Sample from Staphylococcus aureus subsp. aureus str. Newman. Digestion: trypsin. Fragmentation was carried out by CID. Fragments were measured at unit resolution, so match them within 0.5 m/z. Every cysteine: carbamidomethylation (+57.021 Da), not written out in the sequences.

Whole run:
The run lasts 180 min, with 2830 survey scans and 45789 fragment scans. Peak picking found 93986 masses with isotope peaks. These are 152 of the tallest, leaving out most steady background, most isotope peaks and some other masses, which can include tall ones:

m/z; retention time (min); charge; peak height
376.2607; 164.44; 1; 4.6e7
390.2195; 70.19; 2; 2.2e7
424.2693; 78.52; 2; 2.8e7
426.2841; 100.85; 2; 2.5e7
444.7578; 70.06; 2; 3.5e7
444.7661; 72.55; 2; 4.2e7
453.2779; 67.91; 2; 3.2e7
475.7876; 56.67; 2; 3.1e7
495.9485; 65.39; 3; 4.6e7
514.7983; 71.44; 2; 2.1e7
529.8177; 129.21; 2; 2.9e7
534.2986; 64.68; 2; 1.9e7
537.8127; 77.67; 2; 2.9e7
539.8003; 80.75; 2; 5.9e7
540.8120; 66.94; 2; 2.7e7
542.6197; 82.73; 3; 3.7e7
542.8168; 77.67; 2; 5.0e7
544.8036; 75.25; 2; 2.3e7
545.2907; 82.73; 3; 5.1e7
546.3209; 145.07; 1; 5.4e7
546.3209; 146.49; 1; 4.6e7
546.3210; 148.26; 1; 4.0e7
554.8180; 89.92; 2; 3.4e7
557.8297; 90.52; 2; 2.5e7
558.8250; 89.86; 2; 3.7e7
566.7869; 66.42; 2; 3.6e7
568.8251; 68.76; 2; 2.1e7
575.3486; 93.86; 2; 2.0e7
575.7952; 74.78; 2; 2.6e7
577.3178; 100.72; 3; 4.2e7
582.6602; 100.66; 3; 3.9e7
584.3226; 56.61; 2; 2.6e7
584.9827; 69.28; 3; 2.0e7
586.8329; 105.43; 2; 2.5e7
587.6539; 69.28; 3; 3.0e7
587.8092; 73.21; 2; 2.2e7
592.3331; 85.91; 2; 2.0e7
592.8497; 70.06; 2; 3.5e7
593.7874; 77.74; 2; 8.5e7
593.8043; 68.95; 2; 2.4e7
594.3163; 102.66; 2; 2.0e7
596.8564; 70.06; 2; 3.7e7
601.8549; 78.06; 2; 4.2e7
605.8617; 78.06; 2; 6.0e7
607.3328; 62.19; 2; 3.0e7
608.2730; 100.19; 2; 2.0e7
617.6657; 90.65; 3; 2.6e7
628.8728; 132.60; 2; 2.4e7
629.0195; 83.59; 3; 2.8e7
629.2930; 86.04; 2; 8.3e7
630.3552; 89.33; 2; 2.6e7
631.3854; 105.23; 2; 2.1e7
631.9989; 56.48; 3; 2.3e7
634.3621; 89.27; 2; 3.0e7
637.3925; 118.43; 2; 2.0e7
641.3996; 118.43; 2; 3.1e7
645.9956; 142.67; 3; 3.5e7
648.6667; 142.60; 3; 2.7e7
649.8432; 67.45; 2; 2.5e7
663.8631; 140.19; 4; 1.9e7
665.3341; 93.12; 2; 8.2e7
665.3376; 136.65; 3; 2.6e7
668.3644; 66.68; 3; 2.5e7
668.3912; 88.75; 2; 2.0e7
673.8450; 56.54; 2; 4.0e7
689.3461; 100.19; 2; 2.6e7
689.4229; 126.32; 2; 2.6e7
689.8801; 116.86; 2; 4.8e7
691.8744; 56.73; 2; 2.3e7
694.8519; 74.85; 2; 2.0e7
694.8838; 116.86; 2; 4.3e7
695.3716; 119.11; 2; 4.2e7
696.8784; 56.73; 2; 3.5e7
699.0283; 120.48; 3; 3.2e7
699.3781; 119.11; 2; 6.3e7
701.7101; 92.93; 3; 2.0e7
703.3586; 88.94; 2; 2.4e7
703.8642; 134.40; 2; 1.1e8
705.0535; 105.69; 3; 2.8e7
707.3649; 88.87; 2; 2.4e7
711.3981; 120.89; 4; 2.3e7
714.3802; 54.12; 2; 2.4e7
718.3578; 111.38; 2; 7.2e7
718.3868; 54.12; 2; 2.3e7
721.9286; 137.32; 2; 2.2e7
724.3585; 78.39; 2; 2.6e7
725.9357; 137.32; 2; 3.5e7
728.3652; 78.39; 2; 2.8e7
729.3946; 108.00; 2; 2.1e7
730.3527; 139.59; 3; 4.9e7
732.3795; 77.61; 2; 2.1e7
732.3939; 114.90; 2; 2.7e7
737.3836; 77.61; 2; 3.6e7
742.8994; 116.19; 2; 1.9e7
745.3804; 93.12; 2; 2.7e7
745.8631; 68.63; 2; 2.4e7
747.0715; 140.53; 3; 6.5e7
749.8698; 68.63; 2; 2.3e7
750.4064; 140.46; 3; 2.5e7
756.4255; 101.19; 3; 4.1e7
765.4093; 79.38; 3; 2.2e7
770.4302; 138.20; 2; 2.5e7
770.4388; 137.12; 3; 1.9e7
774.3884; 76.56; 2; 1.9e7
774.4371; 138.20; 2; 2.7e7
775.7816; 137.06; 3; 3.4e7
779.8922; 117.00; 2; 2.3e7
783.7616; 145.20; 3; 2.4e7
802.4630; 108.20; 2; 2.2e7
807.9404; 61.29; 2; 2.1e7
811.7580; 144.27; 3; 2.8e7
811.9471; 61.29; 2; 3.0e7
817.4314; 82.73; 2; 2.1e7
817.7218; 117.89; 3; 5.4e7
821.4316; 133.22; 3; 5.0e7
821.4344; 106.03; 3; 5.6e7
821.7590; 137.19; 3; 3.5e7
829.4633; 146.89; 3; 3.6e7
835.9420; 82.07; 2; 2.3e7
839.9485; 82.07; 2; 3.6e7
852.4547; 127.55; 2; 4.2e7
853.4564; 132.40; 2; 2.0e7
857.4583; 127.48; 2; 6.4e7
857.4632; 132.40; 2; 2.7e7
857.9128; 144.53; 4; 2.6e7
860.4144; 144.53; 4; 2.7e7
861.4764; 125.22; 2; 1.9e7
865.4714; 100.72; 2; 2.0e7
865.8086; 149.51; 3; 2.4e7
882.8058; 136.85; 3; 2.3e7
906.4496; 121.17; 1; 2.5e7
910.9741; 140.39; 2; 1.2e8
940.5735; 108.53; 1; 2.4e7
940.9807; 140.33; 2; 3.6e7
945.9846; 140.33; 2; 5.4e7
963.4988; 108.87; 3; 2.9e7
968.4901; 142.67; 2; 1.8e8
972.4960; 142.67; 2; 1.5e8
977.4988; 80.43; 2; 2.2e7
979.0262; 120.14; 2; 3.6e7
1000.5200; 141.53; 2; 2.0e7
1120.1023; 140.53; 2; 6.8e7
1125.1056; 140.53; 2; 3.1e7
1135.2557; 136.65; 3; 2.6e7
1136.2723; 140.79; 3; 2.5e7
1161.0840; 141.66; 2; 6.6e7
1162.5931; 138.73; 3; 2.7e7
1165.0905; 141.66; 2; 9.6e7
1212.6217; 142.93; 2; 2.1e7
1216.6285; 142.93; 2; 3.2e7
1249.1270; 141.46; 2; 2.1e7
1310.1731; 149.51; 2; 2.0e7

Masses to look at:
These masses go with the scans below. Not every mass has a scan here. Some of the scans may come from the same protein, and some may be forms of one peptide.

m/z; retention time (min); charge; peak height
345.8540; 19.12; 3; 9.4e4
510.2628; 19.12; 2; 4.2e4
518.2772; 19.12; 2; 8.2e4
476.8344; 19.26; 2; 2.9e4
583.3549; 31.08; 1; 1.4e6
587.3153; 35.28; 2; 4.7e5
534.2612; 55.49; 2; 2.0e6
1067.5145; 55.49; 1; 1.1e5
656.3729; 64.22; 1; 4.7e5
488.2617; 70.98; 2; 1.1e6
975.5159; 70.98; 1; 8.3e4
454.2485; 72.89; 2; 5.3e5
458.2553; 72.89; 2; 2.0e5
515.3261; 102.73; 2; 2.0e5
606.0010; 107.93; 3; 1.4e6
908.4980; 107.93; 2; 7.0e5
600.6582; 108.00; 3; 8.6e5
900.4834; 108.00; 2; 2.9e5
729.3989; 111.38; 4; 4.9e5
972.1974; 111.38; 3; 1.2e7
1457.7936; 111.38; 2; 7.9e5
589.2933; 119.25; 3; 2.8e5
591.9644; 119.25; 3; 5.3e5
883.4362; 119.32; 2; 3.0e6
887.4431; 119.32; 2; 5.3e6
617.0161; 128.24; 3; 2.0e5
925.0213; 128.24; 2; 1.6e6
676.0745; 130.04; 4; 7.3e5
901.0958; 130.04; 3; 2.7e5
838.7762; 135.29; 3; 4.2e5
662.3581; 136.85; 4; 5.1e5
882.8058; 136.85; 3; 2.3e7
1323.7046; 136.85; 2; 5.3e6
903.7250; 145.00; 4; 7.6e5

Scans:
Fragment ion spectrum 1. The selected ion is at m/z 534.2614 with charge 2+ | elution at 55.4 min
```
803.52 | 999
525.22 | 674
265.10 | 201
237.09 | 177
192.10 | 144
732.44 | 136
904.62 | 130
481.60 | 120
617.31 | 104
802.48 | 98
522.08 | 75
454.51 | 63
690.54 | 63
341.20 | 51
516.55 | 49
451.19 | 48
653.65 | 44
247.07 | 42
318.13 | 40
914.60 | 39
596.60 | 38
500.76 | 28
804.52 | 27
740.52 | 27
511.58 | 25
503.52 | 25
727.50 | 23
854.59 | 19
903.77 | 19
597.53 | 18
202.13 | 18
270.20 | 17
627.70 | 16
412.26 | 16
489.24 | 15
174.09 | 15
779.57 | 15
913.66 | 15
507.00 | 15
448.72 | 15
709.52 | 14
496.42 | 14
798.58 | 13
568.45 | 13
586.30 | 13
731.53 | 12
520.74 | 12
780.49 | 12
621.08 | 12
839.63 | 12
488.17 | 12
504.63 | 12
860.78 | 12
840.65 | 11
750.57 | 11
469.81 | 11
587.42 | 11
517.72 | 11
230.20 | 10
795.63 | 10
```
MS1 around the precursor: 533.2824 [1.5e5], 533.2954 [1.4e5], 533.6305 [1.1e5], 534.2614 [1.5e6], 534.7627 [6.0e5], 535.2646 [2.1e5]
ID: YTADYLADK(+8) (99%)
Protein: Fructose-bisphosphate aldolase class 1 (fda, A6QK93)
What each peak is:
- 237.09: a(2)
- 247.07: b(2)-H2O
- 265.10: b(2)
- 318.13: b(3)-H2O
- 341.20: y(3)
- 451.19: b(4)
- 454.51: y(4)
- 525.22: precursor-H2O++
- 617.31: y(5)
- 727.50: b(6)
- 732.44: y(6)
- 803.52: y(7)
- 804.52: y(7) iso1
- 904.62: y(8)

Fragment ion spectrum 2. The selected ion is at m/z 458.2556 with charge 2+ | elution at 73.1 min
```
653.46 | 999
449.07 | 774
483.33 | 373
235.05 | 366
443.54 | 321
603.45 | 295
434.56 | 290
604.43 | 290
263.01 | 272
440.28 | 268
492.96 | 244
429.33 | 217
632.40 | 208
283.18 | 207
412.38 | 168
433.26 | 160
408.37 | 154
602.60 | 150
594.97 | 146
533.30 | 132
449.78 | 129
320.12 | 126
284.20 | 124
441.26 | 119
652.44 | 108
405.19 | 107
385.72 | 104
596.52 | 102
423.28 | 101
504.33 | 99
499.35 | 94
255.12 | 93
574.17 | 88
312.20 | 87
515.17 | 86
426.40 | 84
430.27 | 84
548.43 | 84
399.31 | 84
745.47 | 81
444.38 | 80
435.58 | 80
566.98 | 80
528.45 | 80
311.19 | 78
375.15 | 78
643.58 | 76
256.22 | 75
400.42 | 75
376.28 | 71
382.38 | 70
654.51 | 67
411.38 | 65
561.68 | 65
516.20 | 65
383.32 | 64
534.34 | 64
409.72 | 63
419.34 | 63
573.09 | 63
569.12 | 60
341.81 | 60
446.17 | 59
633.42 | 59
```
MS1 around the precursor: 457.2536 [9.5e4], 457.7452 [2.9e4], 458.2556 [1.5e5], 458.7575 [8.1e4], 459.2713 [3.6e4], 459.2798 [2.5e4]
ID: DFGLAGTVK(+8) (99%)
Protein: Lipoprotein (NWMN_0428, A0A0H3K722)
What each peak is:
- 235.05: a(2)
- 263.01: b(2)
- 320.12: b(3)
- 412.38: y(4)
- 433.26: b(4)
- 449.07: precursor-H2O++
- 483.33: y(5)
- 504.33: b(5)
- 596.52: y(6)
- 653.46: y(7)
- 654.51: y(7) iso1

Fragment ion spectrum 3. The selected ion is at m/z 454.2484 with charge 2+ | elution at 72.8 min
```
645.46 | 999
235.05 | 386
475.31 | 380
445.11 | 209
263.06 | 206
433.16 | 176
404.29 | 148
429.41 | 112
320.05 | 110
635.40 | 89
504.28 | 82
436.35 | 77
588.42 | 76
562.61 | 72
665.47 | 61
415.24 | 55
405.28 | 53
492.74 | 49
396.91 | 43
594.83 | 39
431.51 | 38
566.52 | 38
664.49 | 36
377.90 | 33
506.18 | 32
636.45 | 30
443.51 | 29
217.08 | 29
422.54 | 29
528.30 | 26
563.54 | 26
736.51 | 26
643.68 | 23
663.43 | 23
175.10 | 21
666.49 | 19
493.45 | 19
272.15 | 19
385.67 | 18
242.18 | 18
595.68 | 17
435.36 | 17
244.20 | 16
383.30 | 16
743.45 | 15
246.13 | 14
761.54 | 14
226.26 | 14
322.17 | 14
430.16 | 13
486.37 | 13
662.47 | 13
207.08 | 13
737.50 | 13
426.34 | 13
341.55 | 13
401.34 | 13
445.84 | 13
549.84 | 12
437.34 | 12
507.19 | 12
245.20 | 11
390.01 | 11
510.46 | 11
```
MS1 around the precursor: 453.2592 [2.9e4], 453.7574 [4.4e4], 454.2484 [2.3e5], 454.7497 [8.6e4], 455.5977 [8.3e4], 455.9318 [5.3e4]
Relative to scan 2, the neutral mass is about 8.01 Da lighter. The peaks in common include that scan's b(2), b(3), b(4) and b(5). Moved by the same mass: scan 2's y(4) to 404.29, y(5) to 475.31, y(6) to 588.42, y(7) to 645.46.
ID: DFGLAGTVK (99%)
Protein: Lipoprotein (NWMN_0428, A0A0H3K722)
What each peak is:
- 235.05: a(2)
- 263.06: b(2)
- 320.05: b(3)
- 396.91: y(8)++
- 404.29: y(4)
- 415.24: b(4)-H2O
- 433.16: b(4)
- 445.11: precursor-H2O++
- 475.31: y(5)
- 504.28: b(5)
- 588.42: y(6)
- 645.46: y(7)

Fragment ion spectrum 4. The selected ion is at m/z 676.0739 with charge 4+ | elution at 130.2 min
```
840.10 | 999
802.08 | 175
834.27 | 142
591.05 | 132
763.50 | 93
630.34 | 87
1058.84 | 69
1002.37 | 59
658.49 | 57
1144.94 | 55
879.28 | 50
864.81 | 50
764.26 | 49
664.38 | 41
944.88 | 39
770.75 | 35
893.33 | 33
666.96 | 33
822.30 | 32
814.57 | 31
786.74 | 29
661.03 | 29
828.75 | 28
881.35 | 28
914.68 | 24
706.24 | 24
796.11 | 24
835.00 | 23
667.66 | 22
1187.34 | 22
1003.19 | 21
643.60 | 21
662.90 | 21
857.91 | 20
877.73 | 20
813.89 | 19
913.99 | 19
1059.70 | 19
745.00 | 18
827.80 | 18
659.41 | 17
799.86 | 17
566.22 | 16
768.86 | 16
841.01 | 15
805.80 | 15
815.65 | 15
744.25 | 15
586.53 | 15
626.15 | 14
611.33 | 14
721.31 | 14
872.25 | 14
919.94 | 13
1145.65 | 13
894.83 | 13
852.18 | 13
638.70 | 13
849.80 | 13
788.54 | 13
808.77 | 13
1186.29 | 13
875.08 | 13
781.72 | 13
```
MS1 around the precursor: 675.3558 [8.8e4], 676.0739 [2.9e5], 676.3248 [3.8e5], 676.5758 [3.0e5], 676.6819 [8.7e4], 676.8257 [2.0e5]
ID: ALNDGDIDMNAFQHFAFLDQYKK (99%)
Protein: Lipoprotein (NWMN_0428, A0A0H3K722)
What each peak is:
- 630.34: b(12)-H2O++ or y(15)+++
- 664.38: y(5)-NH3
- 763.50: y(19)+++ or b(14)-NH3++
- 802.08: y(20)+++
- 840.10: y(21)+++

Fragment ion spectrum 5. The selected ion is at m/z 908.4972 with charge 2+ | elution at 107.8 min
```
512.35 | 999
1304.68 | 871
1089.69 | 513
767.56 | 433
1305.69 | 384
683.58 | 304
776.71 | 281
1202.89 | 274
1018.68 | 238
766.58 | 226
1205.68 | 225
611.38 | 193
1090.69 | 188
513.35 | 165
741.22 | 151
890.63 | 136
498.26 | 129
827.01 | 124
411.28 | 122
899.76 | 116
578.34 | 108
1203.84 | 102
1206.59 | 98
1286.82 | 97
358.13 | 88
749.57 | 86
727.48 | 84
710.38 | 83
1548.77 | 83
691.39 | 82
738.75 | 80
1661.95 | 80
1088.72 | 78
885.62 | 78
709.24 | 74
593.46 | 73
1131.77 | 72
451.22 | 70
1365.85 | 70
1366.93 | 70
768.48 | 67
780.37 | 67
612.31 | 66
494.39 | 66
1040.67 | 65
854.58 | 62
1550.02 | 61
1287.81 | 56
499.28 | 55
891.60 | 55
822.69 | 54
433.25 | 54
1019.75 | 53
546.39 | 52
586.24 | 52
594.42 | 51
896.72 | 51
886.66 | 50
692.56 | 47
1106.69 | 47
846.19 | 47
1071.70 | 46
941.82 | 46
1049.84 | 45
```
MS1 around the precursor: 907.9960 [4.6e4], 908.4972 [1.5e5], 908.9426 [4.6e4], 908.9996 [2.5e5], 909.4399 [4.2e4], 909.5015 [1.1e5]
Relative to scan 1, this peptide measures about 748.47 Da heavier. Recurring here: that scan's b(4) and b(6). Shifted by that mass: that scan's y(3) to 1089.69 (y(10) here), y(4) to 1202.89 (y(11) here), y(5) to 1365.85 (y(12) here).
ID: YTADYLADK(+8)GVVPFLK(+8) (99%)
Protein: Fructose-bisphosphate aldolase class 1 (fda, A6QK93)
What each peak is:
- 433.25: b(4)-H2O
- 451.22: b(4)
- 494.39: y(4)-H2O
- 512.35: y(4)
- 513.35: y(4) iso1
- 586.24: a(5)
- 593.46: y(5)-H2O
- 611.38: y(5)
- 612.31: y(5) iso1
- 683.58: y(12)++
- 709.24: b(6)-H2O
- 710.38: y(6) or b(6)-NH3
- 727.48: b(6)
- 741.22: y(13)++
- 749.57: y(7)-H2O
- 767.56: y(7)
- 768.48: y(7) iso1
- 776.71: y(14)++
- 780.37: b(7)-H2O
- 827.01: y(15)++
- 885.62: y(8)-H2O
- 899.76: precursor-H2O++
- 1018.68: y(9)
- 1019.75: y(9) iso1
- 1071.70: y(10)-H2O
- 1089.69: y(10)
- 1090.69: y(10) iso1
- 1106.69: b(10)
- 1202.89: y(11)
- 1203.84: y(11) iso1
- 1205.68: b(11)
- 1206.59: b(11) iso1
- 1286.82: b(12)-H2O
- 1304.68: b(12)
- 1305.69: b(12) iso1
- 1365.85: y(12)
- 1366.93: y(12) iso1
- 1548.77: b(14)
- 1661.95: b(15)

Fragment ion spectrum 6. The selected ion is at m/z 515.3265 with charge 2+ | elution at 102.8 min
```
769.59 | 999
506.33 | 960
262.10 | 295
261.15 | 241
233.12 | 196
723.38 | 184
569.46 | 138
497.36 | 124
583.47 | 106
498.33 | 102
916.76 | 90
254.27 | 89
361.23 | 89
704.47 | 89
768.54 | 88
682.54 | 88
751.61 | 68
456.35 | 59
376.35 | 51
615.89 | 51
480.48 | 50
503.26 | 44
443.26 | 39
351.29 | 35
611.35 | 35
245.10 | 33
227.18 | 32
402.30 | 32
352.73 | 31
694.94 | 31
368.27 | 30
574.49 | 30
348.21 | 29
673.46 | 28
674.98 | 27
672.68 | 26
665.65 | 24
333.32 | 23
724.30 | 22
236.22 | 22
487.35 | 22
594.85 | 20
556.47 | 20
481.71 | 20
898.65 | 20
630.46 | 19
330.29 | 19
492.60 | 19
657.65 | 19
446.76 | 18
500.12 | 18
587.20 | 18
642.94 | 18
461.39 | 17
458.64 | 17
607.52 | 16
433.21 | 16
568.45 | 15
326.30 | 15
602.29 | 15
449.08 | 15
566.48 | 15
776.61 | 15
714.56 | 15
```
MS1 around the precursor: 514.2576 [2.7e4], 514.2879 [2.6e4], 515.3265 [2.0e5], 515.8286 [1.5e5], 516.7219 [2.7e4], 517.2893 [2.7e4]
ID: IFSIITLSK(+8) (99%)
Protein: Putative cysteine ligase BshC (bshC, A6QG77)
What each peak is:
- 233.12: a(2)
- 261.15: b(2)
- 348.21: b(3)
- 443.26: b(4)-H2O
- 456.35: y(4)
- 461.39: b(4)
- 506.33: precursor-H2O++
- 556.47: b(5)-H2O
- 569.46: y(5)
- 574.49: b(5)
- 682.54: y(6)
- 751.61: y(7)-H2O
- 769.59: y(7)
- 898.65: y(8)-H2O
- 916.76: y(8)

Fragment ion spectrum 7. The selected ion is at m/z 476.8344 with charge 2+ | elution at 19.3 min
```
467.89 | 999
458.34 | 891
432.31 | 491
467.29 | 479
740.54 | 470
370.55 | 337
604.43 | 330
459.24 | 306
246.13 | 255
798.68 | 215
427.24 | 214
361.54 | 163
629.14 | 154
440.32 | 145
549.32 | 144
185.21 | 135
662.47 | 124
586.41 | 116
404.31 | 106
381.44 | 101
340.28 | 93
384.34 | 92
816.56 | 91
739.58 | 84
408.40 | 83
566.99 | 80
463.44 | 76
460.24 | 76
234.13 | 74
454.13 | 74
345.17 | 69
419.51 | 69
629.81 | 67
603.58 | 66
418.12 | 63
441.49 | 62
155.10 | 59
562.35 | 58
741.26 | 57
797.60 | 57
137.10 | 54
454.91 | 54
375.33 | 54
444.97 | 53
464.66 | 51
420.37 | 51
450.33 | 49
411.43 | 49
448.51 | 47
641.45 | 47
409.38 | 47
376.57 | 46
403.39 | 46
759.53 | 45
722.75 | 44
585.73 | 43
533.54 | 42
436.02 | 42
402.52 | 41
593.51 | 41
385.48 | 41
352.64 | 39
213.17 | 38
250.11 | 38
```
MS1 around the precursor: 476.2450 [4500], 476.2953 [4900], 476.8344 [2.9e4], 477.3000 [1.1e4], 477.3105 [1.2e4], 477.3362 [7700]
ID: VLK(+8)AELK(+8)K(+8) (99%)
Protein: Fructose-bisphosphate aldolase class 1 (fda, A6QK93)
What each peak is:
- 137.10: y(1)-H2O
- 155.10: y(1)
- 185.21: a(2)
- 213.17: b(2)
- 403.39: b(4)-NH3
- 404.31: y(3)
- 420.37: b(4)
- 427.24: y(7)++
- 467.89: precursor-H2O++
- 549.32: b(5)
- 586.41: y(5)-H2O
- 604.43: y(5)
- 662.47: b(6)
- 740.54: y(6)
- 798.68: b(7)

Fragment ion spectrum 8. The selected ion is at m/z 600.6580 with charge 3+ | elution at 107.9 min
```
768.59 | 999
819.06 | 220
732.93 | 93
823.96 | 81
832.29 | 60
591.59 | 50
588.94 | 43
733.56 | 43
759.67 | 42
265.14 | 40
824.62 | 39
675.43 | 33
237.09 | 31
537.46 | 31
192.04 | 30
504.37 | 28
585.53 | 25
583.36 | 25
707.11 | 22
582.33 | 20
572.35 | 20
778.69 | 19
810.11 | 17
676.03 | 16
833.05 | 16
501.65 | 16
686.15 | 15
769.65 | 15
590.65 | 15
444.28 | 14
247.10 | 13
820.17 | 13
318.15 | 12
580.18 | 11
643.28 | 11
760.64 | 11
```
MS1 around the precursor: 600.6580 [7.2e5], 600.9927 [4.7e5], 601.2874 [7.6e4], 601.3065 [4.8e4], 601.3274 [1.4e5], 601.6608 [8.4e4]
Compared with scan 5, this peptide measures about 16.03 Da lighter. Shifted by that mass, divided by the ion's charge: that scan's y(12)++ to 675.43, y(13)++ to 732.93, y(14)++ to 768.59.
ID: YTADYLADKGVVPFLK (99%)
Protein: Fructose-bisphosphate aldolase class 1 (fda, A6QK93)
What each peak is:
- 237.09: a(2)
- 265.14: b(2)
- 504.37: y(4)
- 537.46: y(10)++
- 675.43: y(12)++
- 732.93: y(13)++
- 768.59: y(14)++

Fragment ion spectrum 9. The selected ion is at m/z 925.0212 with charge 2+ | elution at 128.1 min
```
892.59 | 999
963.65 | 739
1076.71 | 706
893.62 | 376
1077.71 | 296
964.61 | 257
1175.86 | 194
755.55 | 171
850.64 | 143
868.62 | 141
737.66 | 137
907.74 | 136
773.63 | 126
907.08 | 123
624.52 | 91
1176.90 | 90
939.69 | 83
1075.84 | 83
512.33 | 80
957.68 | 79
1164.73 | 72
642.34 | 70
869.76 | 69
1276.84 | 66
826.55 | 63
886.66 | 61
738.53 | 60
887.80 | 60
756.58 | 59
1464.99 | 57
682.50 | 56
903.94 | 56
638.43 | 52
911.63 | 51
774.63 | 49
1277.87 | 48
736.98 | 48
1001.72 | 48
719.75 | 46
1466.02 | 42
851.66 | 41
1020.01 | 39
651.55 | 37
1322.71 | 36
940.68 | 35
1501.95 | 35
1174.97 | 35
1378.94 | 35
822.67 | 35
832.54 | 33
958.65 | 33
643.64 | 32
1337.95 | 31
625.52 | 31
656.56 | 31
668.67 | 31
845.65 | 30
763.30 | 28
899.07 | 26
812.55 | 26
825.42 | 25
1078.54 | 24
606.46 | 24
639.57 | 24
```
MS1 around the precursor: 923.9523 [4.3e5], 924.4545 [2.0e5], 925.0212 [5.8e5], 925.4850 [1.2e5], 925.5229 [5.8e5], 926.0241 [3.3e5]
ID: ISALSTTVLAPLGIYSDK (99%)
Protein: Lipoprotein (NWMN_0428, A0A0H3K722)
What each peak is:
- 512.33: y(4)
- 656.56: b(7)-H2O
- 682.50: y(6)
- 755.55: b(8)-H2O
- 756.58: b(8)-H2O iso1
- 773.63: b(8)
- 774.63: b(8) iso1
- 868.62: b(9)-H2O or y(17)++
- 886.66: b(9)
- 892.59: y(8)
- 893.62: y(8) iso1
- 939.69: b(10)-H2O
- 940.68: b(10)-H2O iso1
- 957.68: b(10)
- 958.65: b(10) iso1
- 963.65: y(9)
- 964.61: y(9) iso1
- 1076.71: y(10)
- 1077.71: y(10) iso1
- 1175.86: y(11)
- 1176.90: y(11) iso1
- 1276.84: y(12)
- 1277.87: y(12) iso1
- 1337.95: b(14)
- 1464.99: y(14)
- 1466.02: y(14) iso1

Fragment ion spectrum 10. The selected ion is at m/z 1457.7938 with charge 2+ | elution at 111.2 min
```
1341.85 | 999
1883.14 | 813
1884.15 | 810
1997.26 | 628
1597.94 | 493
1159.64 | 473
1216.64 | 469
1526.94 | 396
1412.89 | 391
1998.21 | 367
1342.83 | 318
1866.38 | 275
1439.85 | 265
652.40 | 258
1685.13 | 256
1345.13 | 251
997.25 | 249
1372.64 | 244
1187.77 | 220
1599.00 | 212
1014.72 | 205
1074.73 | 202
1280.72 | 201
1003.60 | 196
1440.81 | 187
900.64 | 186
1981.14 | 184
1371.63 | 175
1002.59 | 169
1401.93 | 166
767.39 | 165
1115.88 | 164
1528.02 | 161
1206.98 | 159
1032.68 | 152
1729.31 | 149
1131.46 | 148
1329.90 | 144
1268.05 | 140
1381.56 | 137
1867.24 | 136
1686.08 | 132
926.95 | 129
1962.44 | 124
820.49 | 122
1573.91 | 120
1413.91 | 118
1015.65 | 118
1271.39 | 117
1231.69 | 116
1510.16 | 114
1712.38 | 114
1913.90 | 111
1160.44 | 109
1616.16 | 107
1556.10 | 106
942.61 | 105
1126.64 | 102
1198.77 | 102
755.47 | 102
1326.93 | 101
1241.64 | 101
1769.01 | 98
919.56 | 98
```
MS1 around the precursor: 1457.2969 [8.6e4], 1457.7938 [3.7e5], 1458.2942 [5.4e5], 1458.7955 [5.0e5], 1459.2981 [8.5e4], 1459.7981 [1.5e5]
ID: IIEQIGTYNPTSANAPEIK(+8)VDEALALK(+8) (99%)
Protein: Small ribosomal subunit protein bS16 (rpsP, A6QGD8)
What each peak is:
- 652.40: y(6)
- 755.47: b(7)
- 767.39: y(7)
- 1002.59: y(9)
- 1032.68: b(9)
- 1074.73: b(20)++
- 1115.88: y(10)
- 1159.64: y(22)++
- 1216.64: y(23)++
- 1271.39: y(24)-H2O++
- 1341.85: y(12)
- 1342.83: y(12) iso1
- 1412.89: y(13)
- 1413.91: y(13) iso1
- 1526.94: y(14)
- 1528.02: y(14) iso1
- 1573.91: b(15)
- 1597.94: y(15)
- 1599.00: y(15) iso1
- 1685.13: y(16)
- 1686.08: y(16) iso1
- 1769.01: y(17)-NH3
- 1883.14: y(18)
- 1884.15: y(18) iso1
- 1997.26: y(19)
- 1998.21: y(19) iso1

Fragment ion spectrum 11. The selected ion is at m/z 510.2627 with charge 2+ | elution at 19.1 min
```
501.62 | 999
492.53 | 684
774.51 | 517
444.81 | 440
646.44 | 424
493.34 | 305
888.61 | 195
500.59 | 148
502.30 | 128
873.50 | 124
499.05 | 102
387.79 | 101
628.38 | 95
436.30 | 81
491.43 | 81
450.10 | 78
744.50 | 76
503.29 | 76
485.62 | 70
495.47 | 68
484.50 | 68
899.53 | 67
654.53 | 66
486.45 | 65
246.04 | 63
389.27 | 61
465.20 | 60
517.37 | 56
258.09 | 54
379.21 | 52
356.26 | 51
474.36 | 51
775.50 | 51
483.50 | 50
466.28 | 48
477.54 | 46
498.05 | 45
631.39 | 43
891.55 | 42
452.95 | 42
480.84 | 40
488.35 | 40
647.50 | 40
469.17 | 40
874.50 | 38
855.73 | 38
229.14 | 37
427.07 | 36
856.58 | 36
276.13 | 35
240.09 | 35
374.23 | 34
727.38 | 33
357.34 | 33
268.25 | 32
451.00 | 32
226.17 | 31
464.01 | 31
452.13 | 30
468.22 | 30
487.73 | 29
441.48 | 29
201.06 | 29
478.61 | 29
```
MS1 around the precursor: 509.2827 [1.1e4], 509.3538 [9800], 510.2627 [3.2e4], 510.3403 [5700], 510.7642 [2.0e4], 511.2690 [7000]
ID: MNKEQLEK (99%)
Protein: Fructose-bisphosphate aldolase class 1 (fda, A6QK93)
What each peak is:
- 229.14: b(2)-NH3
- 356.26: b(3)-H2O
- 374.23: b(3)
- 387.79: y(6)++
- 389.27: y(3)
- 444.81: y(7)++
- 501.62: precursor-H2O++
- 517.37: y(4)
- 628.38: y(5)-H2O
- 631.39: b(5)
- 646.44: y(5)
- 647.50: y(5) iso1
- 727.38: b(6)-NH3
- 744.50: b(6)
- 774.51: y(6)
- 775.50: y(6) iso1
- 873.50: b(7)
- 874.50: b(7) iso1
- 888.61: y(7)

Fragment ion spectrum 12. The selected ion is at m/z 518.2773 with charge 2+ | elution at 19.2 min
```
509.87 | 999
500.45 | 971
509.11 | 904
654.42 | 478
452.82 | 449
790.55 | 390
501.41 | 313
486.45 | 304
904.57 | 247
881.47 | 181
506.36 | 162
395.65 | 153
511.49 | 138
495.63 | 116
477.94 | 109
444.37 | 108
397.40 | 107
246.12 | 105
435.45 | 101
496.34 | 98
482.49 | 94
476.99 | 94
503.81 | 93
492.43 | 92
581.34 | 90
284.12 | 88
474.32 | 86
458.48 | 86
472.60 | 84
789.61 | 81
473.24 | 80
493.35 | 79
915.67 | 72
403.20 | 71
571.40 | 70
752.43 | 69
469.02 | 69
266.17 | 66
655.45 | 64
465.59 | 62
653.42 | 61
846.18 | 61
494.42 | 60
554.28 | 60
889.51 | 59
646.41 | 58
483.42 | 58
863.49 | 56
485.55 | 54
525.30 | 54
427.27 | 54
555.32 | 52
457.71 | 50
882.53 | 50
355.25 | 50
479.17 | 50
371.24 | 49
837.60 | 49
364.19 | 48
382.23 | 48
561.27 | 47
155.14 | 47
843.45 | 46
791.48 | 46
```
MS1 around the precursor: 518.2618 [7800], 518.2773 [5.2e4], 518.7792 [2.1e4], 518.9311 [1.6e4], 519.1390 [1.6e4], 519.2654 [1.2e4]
Compared with scan 11, the neutral mass is about 16.03 Da heavier. Moved by the same mass, divided by the ion's charge: scan 11's y(6) to 790.55, y(7) to 904.57, y(7)++ to 452.82.
ID: MNK(+8)EQLEK(+8) (99%)
Protein: Fructose-bisphosphate aldolase class 1 (fda, A6QK93)
What each peak is:
- 155.14: y(1)
- 246.12: b(2)
- 266.17: y(2)-H2O
- 284.12: y(2)
- 364.19: b(3)-H2O
- 382.23: b(3)
- 397.40: y(3)
- 452.82: y(7)++
- 509.11: precursor-H2O++
- 525.30: y(4)
- 654.42: y(5)
- 655.45: y(5) iso1
- 752.43: b(6)
- 790.55: y(6)
- 791.48: y(6) iso1
- 863.49: b(7)-H2O
- 881.47: b(7)
- 882.53: b(7) iso1
- 904.57: y(7)

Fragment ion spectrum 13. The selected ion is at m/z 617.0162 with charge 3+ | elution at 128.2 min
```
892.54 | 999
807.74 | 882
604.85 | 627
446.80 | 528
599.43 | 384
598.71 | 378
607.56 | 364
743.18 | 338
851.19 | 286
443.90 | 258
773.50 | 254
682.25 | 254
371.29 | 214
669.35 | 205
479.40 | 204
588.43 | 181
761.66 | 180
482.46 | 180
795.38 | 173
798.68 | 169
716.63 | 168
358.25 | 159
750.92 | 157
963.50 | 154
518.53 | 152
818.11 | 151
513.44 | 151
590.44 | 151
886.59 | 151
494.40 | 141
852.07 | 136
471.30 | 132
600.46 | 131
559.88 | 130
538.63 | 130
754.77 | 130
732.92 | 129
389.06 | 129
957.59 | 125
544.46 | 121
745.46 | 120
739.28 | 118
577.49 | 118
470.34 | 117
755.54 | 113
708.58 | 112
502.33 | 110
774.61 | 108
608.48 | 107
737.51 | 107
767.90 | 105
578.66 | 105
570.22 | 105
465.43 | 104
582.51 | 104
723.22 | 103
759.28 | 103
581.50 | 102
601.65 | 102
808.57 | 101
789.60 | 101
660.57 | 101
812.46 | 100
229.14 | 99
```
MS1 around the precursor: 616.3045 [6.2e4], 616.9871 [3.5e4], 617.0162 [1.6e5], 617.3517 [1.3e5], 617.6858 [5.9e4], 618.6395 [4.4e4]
The same neutral mass as scan 9, in a different charge state and at about the same time. Shared peaks include that scan's b(8), b(9), b(10), y(6), y(8) and y(9).
ID: ISALSTTVLAPLGIYSDK (90%)
Protein: Lipoprotein (NWMN_0428, A0A0H3K722)
What each peak is:
- 443.90: b(9)++
- 446.80: y(8)++
- 479.40: b(10)++
- 482.46: y(9)++
- 588.43: y(11)++
- 669.35: b(14)++
- 682.25: y(6)
- 732.92: y(14)++
- 750.92: b(15)++
- 773.50: b(8)
- 774.61: b(8) iso1
- 789.60: y(15)++
- 795.38: y(7)
- 886.59: b(9)
- 892.54: y(8)
- 957.59: b(10)
- 963.50: y(9)

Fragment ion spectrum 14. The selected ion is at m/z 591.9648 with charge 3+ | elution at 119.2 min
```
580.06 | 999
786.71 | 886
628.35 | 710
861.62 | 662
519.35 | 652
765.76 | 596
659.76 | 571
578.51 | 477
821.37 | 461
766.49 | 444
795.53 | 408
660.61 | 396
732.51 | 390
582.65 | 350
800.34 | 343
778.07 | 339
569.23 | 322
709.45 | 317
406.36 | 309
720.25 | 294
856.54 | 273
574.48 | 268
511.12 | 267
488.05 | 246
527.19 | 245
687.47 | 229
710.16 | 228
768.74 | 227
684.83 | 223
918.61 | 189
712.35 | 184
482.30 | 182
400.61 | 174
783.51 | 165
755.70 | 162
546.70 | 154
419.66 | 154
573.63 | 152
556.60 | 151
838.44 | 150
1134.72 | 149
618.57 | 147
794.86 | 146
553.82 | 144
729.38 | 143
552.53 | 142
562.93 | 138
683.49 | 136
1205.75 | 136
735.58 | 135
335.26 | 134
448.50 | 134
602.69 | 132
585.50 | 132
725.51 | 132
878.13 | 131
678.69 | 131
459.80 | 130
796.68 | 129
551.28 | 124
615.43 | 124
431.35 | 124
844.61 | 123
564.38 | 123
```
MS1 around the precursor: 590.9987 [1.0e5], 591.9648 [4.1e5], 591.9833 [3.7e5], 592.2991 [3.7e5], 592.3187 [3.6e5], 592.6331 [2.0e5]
ID: ALGDAVESIYDASVNK(+8)N (99%)
Protein: Fructose-bisphosphate aldolase class 1 (fda, A6QK93)
What each peak is:
- 419.66: b(9)-H2O++
- 459.80: y(8)++
- 482.30: y(4)
- 527.19: b(6)
- 569.23: y(5)
- 687.47: b(14)-H2O++
- 709.45: y(13)++
- 795.53: y(15)++
- 821.37: b(16)++
- 856.54: b(9)

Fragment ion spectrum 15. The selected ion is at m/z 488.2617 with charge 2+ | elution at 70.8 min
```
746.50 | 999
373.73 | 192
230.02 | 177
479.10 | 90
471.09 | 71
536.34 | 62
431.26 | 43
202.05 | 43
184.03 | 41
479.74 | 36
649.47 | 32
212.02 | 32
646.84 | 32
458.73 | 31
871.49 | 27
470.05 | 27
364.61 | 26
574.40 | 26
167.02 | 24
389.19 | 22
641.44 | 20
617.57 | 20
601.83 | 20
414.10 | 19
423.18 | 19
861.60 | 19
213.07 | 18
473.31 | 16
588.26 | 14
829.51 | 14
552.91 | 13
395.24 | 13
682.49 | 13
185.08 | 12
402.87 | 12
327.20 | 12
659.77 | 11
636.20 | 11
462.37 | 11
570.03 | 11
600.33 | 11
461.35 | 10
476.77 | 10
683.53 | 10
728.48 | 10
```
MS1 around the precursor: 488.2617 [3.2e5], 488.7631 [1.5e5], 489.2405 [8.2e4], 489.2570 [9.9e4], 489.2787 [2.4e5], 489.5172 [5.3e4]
ID: NDPIFLEK (99%)
Protein: Lipoprotein (NWMN_0428, A0A0H3K722)
What each peak is:
- 202.05: a(2)
- 212.02: b(2)-H2O
- 230.02: b(2)
- 373.73: y(6)++
- 389.19: y(3)
- 431.26: y(7)++
- 479.10: precursor-H2O++
- 536.34: y(4)
- 649.47: y(5)
- 746.50: y(6)

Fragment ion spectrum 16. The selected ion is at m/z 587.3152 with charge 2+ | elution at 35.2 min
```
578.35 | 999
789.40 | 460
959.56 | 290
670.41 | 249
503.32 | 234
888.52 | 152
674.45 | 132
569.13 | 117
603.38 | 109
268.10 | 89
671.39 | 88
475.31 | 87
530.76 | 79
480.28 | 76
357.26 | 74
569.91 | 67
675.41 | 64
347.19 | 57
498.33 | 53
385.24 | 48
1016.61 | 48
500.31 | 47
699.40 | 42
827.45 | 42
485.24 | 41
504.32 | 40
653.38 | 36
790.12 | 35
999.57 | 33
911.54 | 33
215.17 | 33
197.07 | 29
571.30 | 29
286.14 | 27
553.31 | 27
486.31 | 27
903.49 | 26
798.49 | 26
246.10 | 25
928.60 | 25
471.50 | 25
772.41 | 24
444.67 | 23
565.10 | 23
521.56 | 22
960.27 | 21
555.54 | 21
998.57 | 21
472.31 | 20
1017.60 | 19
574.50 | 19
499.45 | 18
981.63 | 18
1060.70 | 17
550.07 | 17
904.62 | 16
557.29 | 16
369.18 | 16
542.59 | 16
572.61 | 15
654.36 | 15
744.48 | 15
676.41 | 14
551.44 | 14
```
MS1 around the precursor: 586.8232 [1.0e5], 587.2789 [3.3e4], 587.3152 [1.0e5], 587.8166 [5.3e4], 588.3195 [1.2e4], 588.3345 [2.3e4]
ID: ITAVDAQQTAR (99%)
Protein: Lipoprotein (NWMN_0428, A0A0H3K722)
What each peak is:
- 197.07: b(2)-H2O
- 215.17: b(2)
- 246.10: y(2)
- 268.10: b(3)-H2O
- 286.14: b(3)
- 347.19: y(3)
- 357.26: a(4)
- 385.24: b(4)
- 475.31: y(4)
- 480.28: y(9)++
- 500.31: b(5)
- 530.76: y(10)++
- 553.31: b(6)-H2O
- 571.30: b(6)
- 578.35: precursor-H2O++
- 603.38: y(5)
- 674.45: y(6)
- 675.41: y(6) iso1
- 699.40: b(7)
- 772.41: y(7)-NH3
- 789.40: y(7)
- 827.45: b(8)
- 888.52: y(8)
- 911.54: b(9)-NH3
- 928.60: b(9)
- 959.56: y(9)
- 999.57: b(10)

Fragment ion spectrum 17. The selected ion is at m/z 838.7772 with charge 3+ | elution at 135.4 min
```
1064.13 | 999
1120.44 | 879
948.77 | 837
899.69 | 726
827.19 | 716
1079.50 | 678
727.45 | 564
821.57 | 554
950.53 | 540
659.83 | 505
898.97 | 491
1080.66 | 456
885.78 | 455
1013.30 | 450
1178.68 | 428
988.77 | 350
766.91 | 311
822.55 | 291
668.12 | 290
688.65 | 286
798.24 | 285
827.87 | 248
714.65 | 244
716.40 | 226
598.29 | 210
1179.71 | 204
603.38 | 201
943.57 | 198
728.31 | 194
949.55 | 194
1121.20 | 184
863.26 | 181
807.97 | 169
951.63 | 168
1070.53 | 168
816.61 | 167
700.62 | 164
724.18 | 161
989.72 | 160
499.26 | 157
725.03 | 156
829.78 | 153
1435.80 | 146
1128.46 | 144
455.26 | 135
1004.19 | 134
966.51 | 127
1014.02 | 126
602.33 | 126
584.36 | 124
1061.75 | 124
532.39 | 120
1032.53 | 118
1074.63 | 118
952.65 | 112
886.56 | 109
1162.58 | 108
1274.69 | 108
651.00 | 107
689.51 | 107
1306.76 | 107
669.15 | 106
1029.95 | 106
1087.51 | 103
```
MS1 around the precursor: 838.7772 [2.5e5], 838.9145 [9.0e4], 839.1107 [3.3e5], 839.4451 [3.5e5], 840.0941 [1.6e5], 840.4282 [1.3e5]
ID: QFITEVTTFLHQENVPVTAFGK(+8) (90%)
Protein: Uncharacterized protein (NWMN_0799, A0A0H3K6Z1)
What each peak is:
- 532.39: y(14)+++
- 602.33: b(5)-NH3
- 659.83: b(11)++
- 668.12: y(12)++
- 727.45: y(7)
- 728.31: y(7) iso1
- 798.24: y(14)++
- 898.97: y(16)++
- 948.77: y(17)++
- 1013.30: y(18)++
- 1120.44: y(20)++
- 1162.58: b(10)-H2O

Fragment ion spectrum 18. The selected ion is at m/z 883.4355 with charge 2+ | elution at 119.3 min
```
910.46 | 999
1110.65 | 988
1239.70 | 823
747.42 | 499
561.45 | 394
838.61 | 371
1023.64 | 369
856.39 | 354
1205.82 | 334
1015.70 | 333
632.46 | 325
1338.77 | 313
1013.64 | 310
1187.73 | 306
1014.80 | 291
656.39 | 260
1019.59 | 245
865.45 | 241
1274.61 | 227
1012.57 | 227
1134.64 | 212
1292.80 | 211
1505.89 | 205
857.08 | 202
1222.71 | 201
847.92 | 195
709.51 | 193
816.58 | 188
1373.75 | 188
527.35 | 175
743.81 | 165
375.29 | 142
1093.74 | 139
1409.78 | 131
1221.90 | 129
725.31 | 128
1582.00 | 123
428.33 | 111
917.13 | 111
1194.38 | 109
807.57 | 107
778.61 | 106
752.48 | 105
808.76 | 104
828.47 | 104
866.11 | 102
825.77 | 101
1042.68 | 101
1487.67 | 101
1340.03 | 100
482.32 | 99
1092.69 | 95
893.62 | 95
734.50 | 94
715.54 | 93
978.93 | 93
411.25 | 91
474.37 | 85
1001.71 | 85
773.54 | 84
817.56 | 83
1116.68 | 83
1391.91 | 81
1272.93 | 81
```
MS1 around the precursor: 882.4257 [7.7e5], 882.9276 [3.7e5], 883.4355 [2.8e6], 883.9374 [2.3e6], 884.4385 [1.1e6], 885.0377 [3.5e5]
Against scan 14, this peptide measures about 8.02 Da lighter. Recurring here: that scan's b(6). Shifted by that mass: that scan's y(4) to 474.37, y(5) to 561.45.
ID: ALGDAVESIYDASVNKN (99%)
Protein: Fructose-bisphosphate aldolase class 1 (fda, A6QK93)
What each peak is:
- 375.29: y(3)
- 428.33: b(5)
- 474.37: y(4)
- 527.35: b(6)
- 561.45: y(5)
- 632.46: y(6)
- 656.39: b(7)
- 747.42: y(7)
- 838.61: b(9)-H2O
- 910.46: y(8)
- 1019.59: b(10)
- 1023.64: y(9)
- 1110.65: y(10)
- 1116.68: b(11)-H2O
- 1134.64: b(11)
- 1187.73: b(12)-H2O
- 1205.82: b(12)
- 1222.71: y(11)-NH3
- 1239.70: y(11)
- 1274.61: b(13)-H2O
- 1292.80: b(13)
- 1338.77: y(12)
- 1373.75: b(14)-H2O
- 1409.78: y(13)
- 1505.89: b(15)

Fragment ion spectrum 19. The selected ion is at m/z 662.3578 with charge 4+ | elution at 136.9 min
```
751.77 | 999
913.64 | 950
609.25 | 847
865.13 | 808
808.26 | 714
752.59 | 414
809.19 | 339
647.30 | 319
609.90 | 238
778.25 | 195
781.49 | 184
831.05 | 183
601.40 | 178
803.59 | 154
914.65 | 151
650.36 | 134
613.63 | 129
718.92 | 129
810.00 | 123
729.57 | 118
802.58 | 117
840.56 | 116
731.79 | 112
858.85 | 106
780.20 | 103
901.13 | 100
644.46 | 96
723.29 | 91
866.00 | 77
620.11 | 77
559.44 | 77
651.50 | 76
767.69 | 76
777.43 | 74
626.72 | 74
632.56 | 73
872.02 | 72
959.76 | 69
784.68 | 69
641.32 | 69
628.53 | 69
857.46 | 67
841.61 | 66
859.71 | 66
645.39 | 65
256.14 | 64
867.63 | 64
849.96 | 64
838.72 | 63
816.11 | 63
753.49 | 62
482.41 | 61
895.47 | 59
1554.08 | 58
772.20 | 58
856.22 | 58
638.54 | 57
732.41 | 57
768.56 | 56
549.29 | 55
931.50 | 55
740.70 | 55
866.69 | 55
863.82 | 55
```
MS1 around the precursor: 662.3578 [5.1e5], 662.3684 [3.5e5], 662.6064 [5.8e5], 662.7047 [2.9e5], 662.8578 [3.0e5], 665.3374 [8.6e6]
ID: SNILELNEQGIK(+8)DVVEQQFEVAK(+8) (99%)
Protein: Fructose-bisphosphate aldolase class 1 (fda, A6QK93)
What each peak is:
- 601.40: y(5)
- 650.36: y(11)++
- 723.29: b(13)-H2O++
- 729.57: y(6)
- 731.79: b(13)++
- 740.70: y(19)+++
- 778.25: y(20)+++
- 781.49: b(14)++
- 784.68: b(7)
- 803.59: y(14)++
- 816.11: y(21)+++
- 831.05: b(15)++
- 840.56: y(7)-NH3
- 841.61: y(7)-NH3 iso1
- 857.46: y(7)
- 858.85: y(15)-H2O++
- 867.63: y(15)++
- 913.64: b(8)
- 914.65: b(8) iso1
- 959.76: b(17)++

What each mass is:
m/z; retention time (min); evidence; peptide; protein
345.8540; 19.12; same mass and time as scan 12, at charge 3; MNK(+8)EQLEK(+8); fda
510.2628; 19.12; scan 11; MNKEQLEK; fda
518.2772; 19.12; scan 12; MNK(+8)EQLEK(+8); fda
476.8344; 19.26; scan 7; VLK(+8)AELK(+8)K(+8); fda
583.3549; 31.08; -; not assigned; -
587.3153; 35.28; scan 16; ITAVDAQQTAR; Lipoprotein (A0A0H3K722)
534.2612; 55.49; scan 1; YTADYLADK(+8); fda
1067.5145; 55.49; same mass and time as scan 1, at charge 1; YTADYLADK(+8); fda
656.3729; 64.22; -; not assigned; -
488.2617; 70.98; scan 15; NDPIFLEK; Lipoprotein (A0A0H3K722)
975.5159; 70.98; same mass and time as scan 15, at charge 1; NDPIFLEK; Lipoprotein (A0A0H3K722)
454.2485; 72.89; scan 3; DFGLAGTVK; Lipoprotein (A0A0H3K722)
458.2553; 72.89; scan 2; DFGLAGTVK(+8); Lipoprotein (A0A0H3K722)
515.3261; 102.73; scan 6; IFSIITLSK(+8); bshC
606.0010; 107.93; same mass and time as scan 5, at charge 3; YTADYLADK(+8)GVVPFLK(+8); fda
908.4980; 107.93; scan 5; YTADYLADK(+8)GVVPFLK(+8); fda
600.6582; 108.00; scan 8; YTADYLADKGVVPFLK; fda
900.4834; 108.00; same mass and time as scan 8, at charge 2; YTADYLADKGVVPFLK; fda
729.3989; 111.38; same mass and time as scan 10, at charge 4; IIEQIGTYNPTSANAPEIK(+8)VDEALALK(+8); rpsP
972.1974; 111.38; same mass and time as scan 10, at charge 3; IIEQIGTYNPTSANAPEIK(+8)VDEALALK(+8); rpsP
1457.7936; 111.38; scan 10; IIEQIGTYNPTSANAPEIK(+8)VDEALALK(+8); rpsP
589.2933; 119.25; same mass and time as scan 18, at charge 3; ALGDAVESIYDASVNKN; fda
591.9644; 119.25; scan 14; ALGDAVESIYDASVNK(+8)N; fda
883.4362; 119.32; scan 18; ALGDAVESIYDASVNKN; fda
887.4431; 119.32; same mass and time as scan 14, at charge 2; ALGDAVESIYDASVNK(+8)N; fda
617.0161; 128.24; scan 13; ISALSTTVLAPLGIYSDK; Lipoprotein (A0A0H3K722)
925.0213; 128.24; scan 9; ISALSTTVLAPLGIYSDK; Lipoprotein (A0A0H3K722)
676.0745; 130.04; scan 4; ALNDGDIDMNAFQHFAFLDQYKK; Lipoprotein (A0A0H3K722)
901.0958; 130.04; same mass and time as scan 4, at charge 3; ALNDGDIDMNAFQHFAFLDQYKK; Lipoprotein (A0A0H3K722)
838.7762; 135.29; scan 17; QFITEVTTFLHQENVPVTAFGK(+8); Uncharacterized protein (A0A0H3K6Z1)
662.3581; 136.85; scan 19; SNILELNEQGIK(+8)DVVEQQFEVAK(+8); fda
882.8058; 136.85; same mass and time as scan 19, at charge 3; SNILELNEQGIK(+8)DVVEQQFEVAK(+8); fda
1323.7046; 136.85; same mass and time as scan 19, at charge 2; SNILELNEQGIK(+8)DVVEQQFEVAK(+8); fda
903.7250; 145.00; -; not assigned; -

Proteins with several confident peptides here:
- Scans 1, 5, 7, 8, 11, 12, 14, 18 and 19: 6 peptides of Fructose-bisphosphate aldolase class 1 (fda, A6QK93). These scans cover residues 1-8, 86-101, 141-163, 191-198 and 280-296 of its 296 residues.
- Scans 2, 3, 4, 9, 13, 15 and 16: 5 peptides of Lipoprotein (NWMN_0428, A0A0H3K722). These scans cover residues 66-88, 95-112, 152-160, 171-181 and 205-212 of its 280 residues.